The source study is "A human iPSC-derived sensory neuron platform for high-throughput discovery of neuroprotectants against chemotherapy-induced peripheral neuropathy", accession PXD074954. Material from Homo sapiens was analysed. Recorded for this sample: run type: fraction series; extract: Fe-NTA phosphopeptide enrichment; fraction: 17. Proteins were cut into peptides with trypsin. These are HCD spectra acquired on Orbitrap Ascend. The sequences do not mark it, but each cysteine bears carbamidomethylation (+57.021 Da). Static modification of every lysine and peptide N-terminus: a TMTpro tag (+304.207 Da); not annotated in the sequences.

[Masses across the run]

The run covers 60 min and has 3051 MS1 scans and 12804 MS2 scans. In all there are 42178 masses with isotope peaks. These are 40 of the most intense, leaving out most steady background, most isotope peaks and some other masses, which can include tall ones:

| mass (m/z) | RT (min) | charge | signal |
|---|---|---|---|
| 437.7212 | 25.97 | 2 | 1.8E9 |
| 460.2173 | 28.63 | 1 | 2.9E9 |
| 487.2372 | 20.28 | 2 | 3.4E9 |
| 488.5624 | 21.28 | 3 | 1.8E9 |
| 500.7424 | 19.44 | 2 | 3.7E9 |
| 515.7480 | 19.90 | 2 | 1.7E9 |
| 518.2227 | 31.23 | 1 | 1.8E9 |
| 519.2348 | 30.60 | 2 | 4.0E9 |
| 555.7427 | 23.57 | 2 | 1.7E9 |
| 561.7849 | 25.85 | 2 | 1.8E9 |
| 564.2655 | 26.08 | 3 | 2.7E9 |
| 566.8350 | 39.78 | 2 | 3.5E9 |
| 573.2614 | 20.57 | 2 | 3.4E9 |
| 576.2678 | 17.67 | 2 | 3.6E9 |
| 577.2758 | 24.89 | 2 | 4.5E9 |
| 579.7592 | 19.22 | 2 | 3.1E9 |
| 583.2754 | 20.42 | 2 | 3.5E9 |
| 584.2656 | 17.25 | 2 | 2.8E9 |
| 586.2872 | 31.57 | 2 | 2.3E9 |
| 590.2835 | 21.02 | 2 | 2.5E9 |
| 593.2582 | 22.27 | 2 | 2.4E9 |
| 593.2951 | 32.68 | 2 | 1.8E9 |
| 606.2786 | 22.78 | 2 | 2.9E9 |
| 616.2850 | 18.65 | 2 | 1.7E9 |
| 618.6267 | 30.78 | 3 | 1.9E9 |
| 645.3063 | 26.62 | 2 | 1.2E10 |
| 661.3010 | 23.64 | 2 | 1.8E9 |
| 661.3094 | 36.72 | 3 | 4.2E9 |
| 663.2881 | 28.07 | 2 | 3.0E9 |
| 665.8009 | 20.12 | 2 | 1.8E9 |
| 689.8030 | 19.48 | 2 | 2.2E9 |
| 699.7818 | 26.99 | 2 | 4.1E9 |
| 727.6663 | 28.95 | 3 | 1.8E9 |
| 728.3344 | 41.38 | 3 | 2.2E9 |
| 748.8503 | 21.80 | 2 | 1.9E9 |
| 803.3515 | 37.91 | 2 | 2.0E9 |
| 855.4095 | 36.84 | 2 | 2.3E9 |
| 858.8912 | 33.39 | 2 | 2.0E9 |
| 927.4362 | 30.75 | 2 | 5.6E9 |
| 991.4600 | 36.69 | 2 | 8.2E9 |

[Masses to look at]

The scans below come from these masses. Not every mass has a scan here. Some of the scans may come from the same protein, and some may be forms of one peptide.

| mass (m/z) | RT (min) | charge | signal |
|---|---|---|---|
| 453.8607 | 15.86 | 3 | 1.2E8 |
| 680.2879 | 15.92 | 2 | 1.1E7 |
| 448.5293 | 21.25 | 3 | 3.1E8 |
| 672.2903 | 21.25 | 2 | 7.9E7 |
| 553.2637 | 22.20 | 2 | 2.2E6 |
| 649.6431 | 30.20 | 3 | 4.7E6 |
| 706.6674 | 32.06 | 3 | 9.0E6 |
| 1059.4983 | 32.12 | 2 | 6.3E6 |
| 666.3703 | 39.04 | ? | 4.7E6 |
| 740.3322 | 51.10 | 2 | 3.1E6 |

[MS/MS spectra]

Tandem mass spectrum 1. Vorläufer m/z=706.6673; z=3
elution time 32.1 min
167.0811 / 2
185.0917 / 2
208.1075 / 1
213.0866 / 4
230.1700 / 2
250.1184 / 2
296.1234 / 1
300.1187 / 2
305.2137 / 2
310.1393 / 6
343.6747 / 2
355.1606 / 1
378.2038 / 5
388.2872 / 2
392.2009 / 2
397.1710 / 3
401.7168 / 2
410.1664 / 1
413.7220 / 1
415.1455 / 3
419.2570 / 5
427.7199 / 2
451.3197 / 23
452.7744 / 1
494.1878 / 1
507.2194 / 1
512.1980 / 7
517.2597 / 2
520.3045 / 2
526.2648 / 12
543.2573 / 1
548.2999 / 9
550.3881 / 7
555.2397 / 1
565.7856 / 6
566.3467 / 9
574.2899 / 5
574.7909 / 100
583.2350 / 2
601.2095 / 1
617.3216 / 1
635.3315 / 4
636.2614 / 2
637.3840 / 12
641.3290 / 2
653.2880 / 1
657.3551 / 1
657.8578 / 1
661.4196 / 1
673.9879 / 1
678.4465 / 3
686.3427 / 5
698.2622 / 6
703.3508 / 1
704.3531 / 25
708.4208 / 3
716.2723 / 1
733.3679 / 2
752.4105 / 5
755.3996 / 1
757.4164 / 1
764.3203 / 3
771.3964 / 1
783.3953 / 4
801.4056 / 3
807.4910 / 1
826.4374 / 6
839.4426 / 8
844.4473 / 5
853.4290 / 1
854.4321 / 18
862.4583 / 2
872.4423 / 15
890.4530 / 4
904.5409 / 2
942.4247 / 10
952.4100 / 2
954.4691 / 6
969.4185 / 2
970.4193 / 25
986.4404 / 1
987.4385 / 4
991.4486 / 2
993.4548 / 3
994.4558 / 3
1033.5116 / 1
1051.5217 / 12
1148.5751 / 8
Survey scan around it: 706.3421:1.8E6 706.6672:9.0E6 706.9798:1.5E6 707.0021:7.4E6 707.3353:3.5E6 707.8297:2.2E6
Call: NESS(ph)PAPPDSDADK
Estimated confidence: 98%
Competing matches: none
Fragment matches: {"y8++": 574.7909, "b4-H3PO4": 704.3531, "b6": 970.4193, "y1": 451.3197, "b6-H3PO4": 872.4423, "y3": 637.3840, "y7": 1051.5217, "y7++": 526.2648, "a6": 942.4247, "y2": 566.3467, "b2": 548.2999, "y5": 839.4426, "y8": 1148.5751, "internal PPDSD": 512.1980, "y8-H2O++": 565.7856, "y6": 954.4691, "internal PPD": 310.1393, "b1": 419.2570, "y4": 752.4105, "internal PD": 213.0866, "b3": 635.3315, "internal PPDS": 397.1710, "internal PDSD": 415.1455, "b5-H3PO4": 801.4056, "tag ion": 305.2137, "internal PPDSDA": 583.2350, "internal PD-CO": 185.0917, "internal PDS": 300.1187, "y7-H2O++": 517.2597, "b6-H2O": 952.4100, "a2": 520.3045, "y7-H2O": 1033.5116, "b3-H2O": 617.3216, "internal PDSDAD": 601.2095}

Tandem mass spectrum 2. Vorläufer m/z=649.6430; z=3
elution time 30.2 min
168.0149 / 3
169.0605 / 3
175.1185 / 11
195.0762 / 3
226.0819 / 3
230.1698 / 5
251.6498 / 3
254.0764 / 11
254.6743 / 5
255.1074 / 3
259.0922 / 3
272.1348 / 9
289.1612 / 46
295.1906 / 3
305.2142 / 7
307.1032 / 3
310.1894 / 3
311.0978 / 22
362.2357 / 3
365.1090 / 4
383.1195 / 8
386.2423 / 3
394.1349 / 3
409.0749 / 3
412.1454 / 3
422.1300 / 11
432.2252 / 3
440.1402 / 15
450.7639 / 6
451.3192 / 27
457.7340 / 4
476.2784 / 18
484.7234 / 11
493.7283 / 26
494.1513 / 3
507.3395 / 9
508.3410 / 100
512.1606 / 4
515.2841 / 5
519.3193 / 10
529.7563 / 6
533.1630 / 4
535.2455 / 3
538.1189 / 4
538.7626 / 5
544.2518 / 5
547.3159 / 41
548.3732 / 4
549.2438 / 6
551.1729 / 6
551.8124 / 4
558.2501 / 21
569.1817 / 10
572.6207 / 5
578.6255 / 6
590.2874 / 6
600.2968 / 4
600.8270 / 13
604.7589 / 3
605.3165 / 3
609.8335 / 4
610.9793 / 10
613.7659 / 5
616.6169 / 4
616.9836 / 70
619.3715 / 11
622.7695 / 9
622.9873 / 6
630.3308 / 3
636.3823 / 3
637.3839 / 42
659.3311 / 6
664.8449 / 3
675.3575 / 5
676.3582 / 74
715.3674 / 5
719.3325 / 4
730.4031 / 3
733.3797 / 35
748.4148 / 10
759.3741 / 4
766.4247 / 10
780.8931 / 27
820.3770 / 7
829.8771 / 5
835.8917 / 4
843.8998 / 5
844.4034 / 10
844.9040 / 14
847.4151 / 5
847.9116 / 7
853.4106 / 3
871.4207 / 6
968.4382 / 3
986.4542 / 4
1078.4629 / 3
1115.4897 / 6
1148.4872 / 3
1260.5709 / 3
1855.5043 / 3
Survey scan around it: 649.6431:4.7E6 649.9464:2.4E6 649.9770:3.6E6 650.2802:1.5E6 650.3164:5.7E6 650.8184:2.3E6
Call: RQIS(ph)EETESVDNR
Estimated confidence: 99%
Competing matches: none
Fragment matches: {"parent-H3PO4+++": 616.9836, "y2": 289.1612, "b11-H3PO4++": 780.8931, "y1": 175.1185, "y2-NH3": 272.1348, "tag ion": 305.2142, "y7": 820.3770, "y5": 590.2874, "b5-H3PO4++": 450.7639, "b6-H3PO4++": 515.2841, "b11++": 829.8771, "y6": 719.3325, "b8-H3PO4++": 630.3308, "b4-H3PO4++": 386.2423, "y9": 1078.4629, "y11-H3PO4": 1260.5709, "b2++": 295.1906}

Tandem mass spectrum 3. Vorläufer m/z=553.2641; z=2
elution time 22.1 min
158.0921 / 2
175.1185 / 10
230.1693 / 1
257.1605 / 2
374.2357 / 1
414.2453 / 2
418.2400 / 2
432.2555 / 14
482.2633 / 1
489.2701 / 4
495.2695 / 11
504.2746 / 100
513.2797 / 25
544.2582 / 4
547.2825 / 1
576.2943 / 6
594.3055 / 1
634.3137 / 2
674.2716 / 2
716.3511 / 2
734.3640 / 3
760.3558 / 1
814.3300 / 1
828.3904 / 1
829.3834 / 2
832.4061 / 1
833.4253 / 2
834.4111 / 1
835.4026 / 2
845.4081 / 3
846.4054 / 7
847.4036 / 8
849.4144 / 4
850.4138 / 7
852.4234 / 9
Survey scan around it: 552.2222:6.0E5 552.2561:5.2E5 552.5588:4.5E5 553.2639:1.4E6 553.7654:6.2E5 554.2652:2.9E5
Call: S(ph)SDGTVR
Estimated confidence: 95%
Competing matches: none
Fragment matches: {"parent-H3PO4++": 504.2746, "y4": 432.2555, "y1": 175.1185, "b3-H3PO4": 576.2943, "parent-H2O++": 544.2582, "b5-H3PO4": 734.3640, "b6-H3PO4": 833.4253, "b3": 674.2716, "y2-NH3": 257.1605, "y6": 634.3137, "y1-NH3": 158.0921, "y4-H2O": 414.2453, "b5-H2O": 814.3300, "y5": 547.2825}

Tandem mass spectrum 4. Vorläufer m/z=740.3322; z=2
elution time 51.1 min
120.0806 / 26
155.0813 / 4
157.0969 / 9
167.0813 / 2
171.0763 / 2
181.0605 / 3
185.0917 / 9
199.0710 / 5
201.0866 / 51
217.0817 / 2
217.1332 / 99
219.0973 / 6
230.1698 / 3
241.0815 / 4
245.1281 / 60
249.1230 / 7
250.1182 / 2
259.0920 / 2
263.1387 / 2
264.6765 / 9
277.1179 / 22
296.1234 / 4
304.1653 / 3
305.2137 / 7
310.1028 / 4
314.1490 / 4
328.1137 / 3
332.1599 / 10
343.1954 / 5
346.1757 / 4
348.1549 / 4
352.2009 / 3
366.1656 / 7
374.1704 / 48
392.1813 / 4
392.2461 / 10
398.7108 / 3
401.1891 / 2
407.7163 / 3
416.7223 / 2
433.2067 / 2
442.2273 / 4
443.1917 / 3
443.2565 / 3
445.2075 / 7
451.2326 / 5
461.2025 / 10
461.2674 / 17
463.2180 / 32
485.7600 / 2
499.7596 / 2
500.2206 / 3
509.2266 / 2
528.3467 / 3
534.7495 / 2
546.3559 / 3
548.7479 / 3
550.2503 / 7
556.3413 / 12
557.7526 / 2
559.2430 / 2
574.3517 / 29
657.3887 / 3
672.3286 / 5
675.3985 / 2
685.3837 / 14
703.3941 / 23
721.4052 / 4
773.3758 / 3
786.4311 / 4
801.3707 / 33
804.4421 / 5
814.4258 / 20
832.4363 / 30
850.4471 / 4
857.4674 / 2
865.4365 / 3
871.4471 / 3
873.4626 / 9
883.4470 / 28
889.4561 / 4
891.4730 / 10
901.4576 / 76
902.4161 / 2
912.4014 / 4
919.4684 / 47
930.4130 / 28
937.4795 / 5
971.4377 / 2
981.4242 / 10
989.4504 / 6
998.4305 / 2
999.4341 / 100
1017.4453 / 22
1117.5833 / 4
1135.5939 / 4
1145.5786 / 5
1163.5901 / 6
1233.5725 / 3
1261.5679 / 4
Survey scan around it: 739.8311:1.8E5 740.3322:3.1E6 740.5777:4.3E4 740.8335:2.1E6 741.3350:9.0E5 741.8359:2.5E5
Call: SS(ph)LEESPFEA
Estimated confidence: 98%
Competing matches: none
Fragment matches: {"b6-H2O": 999.4341, "internal PF-CO": 217.1332, "internal PF": 245.1281, "y2-H2O": 201.0866, "internal PFE": 374.1704, "b6-H3PO4": 919.4684, "b4": 801.3707, "y4": 463.2180, "b5-H3PO4": 832.4363, "b3-H3PO4": 574.3517, "b5": 930.4130, "imm F": 120.0806, "b4-H3PO4": 703.3941, "internal FE": 277.1179, "b6": 1017.4453, "b2-H3PO4": 461.2674, "b1": 392.2461, "internal ESPF": 461.2025, "internal SPF": 332.1599, "internal SP-CO": 157.0969, "internal SP": 185.0917, "y3": 366.1656, "internal FE-CO": 249.1230, "tag ion": 305.2137, "y4-H2O": 445.2075, "y5": 550.2503, "a6": 989.4504, "y2": 219.0973, "b8-H3PO4": 1163.5901, "internal ES-H2O": 199.0710, "b3": 672.3286, "internal SPF-H2O": 314.1490, "b8": 1261.5679, "y3-H2O": 348.1549, "internal EE-H2O": 241.0815, "b5-H2O": 912.4014, "a4": 773.3758, "a8": 1233.5725, "a5": 902.4161, "internal EE": 259.0920, "internal SP-H2O": 167.0813, "internal ES": 217.0817, "b2": 559.2430}

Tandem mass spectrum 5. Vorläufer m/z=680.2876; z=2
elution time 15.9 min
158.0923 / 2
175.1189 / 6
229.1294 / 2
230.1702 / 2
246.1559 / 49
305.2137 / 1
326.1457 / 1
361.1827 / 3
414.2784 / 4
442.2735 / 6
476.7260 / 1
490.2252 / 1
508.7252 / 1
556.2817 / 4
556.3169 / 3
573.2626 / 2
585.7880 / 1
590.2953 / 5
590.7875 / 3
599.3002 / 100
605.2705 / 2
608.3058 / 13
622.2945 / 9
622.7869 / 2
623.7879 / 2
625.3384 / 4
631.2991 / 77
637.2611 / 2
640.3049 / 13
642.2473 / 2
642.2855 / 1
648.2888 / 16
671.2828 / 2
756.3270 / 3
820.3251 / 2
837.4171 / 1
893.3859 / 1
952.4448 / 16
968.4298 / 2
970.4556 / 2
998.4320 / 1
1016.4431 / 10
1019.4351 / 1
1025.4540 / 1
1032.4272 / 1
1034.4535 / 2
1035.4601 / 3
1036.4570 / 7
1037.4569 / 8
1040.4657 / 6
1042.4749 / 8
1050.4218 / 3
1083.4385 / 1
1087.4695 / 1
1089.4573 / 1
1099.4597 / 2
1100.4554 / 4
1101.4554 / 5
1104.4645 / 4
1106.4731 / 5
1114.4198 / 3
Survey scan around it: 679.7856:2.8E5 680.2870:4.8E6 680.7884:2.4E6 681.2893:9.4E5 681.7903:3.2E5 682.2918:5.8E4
Call: HNS(ph)M(ox)EDAR
Estimated confidence: 99%
Competing matches: none
Fragment matches: {"parent-H3PO4++": 631.2991, "y2": 246.1559, "parent-CH4SO++": 648.2888, "b6-H3PO4": 1016.4431, "b1": 442.2735, "y1": 175.1189, "b3-H3PO4": 625.3384, "a1": 414.2784, "b6-CH4SO": 1050.4218, "y3": 361.1827, "b6": 1114.4198, "b2": 556.3169, "y5-CH4SO": 573.2626, "y7-H3PO4": 820.3251, "parent-H2O++": 671.2828, "y5": 637.2611, "y1-NH3": 158.0923, "y2-NH3": 229.1294, "tag ion": 305.2137, "b7-H3PO4": 1087.4695, "y4": 490.2252, "b6-H3PO4++": 508.7252}

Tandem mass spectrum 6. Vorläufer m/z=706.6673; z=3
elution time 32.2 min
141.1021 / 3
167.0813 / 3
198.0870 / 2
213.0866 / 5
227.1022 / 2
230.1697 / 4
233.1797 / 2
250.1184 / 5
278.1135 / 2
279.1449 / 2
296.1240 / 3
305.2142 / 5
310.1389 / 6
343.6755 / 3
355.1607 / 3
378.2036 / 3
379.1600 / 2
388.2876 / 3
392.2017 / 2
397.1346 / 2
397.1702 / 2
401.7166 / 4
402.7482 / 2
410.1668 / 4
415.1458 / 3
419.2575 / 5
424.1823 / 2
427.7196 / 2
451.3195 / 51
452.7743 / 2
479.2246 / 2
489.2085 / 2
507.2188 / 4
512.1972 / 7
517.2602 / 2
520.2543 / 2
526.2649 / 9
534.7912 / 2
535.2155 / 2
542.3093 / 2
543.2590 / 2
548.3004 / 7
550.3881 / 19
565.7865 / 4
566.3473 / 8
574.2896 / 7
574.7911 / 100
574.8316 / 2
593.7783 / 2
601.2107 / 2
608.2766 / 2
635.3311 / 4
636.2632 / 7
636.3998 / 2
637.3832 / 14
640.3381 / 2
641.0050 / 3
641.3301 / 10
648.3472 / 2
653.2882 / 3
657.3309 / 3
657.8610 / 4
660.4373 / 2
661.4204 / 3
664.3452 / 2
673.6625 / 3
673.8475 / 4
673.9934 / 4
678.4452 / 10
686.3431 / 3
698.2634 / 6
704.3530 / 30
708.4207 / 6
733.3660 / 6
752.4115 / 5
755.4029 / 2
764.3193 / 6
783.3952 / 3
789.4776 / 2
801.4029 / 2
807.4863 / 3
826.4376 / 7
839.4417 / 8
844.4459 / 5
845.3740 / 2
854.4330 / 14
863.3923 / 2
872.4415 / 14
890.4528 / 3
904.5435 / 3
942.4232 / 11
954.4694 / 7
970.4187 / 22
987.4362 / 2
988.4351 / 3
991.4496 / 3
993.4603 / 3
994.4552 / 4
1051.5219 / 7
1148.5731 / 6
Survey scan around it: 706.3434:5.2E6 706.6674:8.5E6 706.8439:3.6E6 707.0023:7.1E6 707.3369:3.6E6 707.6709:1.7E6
Same precursor as scan 1 and at about the same time. Recurring here: scan 1's y3, y4, y5, y6, y7, y7++, y8 and y8++.
Call: NESS(ph)PAPPDSDADK
Estimated confidence: 98%
Competing matches: none
Fragment matches: {"y8++": 574.7911, "y1": 451.3195, "b4-H3PO4": 704.3530, "b6": 970.4187, "b6-H3PO4": 872.4415, "y3": 637.3832, "a6": 942.4232, "y7++": 526.2649, "y2": 566.3473, "y5": 839.4417, "b2": 548.3004, "internal PPDSD": 512.1972, "y6": 954.4694, "y7": 1051.5219, "internal PPD": 310.1389, "y8": 1148.5731, "internal PD": 213.0866, "b1": 419.2575, "tag ion": 305.2142, "y4": 752.4115, "b3": 635.3311, "y8-H2O++": 565.7865, "internal PDSD": 415.1458, "internal PPDS": 397.1702, "y7-H2O++": 517.2602, "b5-H3PO4": 801.4029, "internal PDSDAD": 601.2107}

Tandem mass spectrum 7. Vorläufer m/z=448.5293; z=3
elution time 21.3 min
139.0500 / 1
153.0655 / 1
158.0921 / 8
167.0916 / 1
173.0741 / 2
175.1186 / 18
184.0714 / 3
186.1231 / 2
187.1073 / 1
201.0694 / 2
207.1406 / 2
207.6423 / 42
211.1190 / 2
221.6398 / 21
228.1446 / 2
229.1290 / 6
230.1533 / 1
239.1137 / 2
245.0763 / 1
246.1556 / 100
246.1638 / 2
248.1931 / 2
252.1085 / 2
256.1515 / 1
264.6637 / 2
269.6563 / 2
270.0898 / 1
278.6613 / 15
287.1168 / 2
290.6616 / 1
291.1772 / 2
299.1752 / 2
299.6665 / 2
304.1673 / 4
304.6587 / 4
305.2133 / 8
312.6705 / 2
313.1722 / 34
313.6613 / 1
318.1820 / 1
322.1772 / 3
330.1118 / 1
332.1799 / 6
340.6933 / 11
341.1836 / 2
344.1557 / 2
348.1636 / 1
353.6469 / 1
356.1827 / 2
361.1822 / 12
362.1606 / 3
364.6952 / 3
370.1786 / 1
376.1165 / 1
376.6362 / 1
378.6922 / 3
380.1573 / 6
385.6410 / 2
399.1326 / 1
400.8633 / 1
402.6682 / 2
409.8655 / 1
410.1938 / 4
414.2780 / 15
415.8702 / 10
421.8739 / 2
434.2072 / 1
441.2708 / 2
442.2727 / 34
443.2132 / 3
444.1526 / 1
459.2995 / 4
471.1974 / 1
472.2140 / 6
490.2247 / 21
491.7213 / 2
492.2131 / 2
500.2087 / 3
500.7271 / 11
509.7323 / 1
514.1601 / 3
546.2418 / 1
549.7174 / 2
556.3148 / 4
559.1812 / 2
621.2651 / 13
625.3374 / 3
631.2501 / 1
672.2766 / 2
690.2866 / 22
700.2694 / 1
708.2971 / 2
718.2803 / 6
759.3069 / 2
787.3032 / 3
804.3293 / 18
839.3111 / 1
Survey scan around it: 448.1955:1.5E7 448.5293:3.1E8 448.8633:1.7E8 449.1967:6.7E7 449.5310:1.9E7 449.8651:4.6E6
Against scan 5, this peptide measures about 15.99 Da lighter. Recurring here: that scan's b1, b2, y1, y2, y3 and y4. Shifted by that mass: scan 5's y5 to 621.2651.
Call: HNS(ph)MEDAR
Estimated confidence: 99%
Competing matches: none
Fragment matches: {"y2": 246.1556, "b3-H3PO4++": 313.1722, "b1": 442.2727, "y6-H3PO4": 690.2866, "b1++": 221.6398, "y4": 490.2247, "y7-H3PO4": 804.3293, "y1": 175.1186, "b2++": 278.6613, "a1": 414.2780, "y5": 621.2651, "y3": 361.1822, "b6-H3PO4++": 500.7271, "parent-H3PO4+++": 415.8702, "tag ion": 305.2133, "y1-NH3": 158.0921, "y2-NH3": 229.1290, "y4-H2O": 472.2140, "b2": 556.3148, "b5-H3PO4++": 443.2132, "b4-H3PO4++": 378.6922, "b3-H3PO4": 625.3374, "b3++": 362.1606, "b6++": 549.7174, "b2-H2O++": 269.6563, "y3-NH3": 344.1557, "y7-H3PO4++": 402.6682, "y2-H2O": 228.1446, "internal ED": 245.0763, "internal MED": 376.1165, "b3-NH3++": 353.6469}

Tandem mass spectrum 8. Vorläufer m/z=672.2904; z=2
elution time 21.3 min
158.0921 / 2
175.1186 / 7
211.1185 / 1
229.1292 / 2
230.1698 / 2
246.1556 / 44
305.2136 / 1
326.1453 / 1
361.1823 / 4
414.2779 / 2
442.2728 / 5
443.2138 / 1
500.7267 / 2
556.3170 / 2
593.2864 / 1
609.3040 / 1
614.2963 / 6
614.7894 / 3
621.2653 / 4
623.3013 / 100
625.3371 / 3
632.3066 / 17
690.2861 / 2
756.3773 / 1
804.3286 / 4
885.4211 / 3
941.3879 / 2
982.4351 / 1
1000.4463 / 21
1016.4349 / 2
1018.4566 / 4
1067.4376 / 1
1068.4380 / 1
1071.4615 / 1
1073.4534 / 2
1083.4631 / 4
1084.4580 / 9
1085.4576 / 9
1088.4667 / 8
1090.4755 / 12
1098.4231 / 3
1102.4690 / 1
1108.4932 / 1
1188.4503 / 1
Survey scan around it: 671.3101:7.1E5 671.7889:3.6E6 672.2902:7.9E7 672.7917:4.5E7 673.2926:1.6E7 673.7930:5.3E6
The same neutral mass as scan 7, at another charge and at about the same time. Recurring here: that scan's b1, b2, y1, y2, y3 and y5.
Call: HNS(ph)MEDAR
Estimated confidence: 99%
Competing matches: none
Fragment matches: {"parent-H3PO4++": 623.3013, "y2": 246.1556, "b6-H3PO4": 1000.4463, "y1": 175.1186, "b1": 442.2728, "y7-H3PO4": 804.3286, "y5": 621.2653, "y3": 361.1823, "b3-H3PO4": 625.3371, "b6": 1098.4231, "b5-H3PO4": 885.4211, "b6-H3PO4++": 500.7267, "y1-NH3": 158.0921, "y6-H3PO4": 690.2861, "a1": 414.2779, "b2": 556.3170, "y2-NH3": 229.1292, "b4-H3PO4": 756.3773, "tag ion": 305.2136, "b5-H3PO4++": 443.2138}

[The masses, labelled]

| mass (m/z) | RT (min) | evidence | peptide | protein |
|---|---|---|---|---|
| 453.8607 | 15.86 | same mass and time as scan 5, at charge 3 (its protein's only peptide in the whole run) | HNS(ph)M(ox)EDAR | IFT140 (rests on one peptide) |
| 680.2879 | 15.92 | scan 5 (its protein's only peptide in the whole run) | HNS(ph)M(ox)EDAR | IFT140 (rests on one peptide) |
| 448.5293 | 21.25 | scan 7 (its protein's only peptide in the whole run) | HNS(ph)MEDAR | IFT140 (rests on one peptide) |
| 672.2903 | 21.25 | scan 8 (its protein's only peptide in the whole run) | HNS(ph)MEDAR | IFT140 (rests on one peptide) |
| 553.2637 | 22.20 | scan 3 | S(ph)SDGTVR | MDP1 |
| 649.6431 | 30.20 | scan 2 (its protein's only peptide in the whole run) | RQIS(ph)EETESVDNR | NEDD4 (rests on one peptide) |
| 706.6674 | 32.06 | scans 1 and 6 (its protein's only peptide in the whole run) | NESS(ph)PAPPDSDADK | SMG8 (rests on one peptide) |
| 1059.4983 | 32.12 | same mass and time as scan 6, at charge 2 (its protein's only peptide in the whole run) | NESS(ph)PAPPDSDADK | SMG8 (rests on one peptide) |
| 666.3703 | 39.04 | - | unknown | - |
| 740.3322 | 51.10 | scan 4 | SS(ph)LEESPFEA | MDP1 |

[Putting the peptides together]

- Scans 3 and 4: 2 peptides of Magnesium-dependent phosphatase 1 (MDP1, Q86V88). These scans cover residues 32-38 and 167-176 of its 176 residues.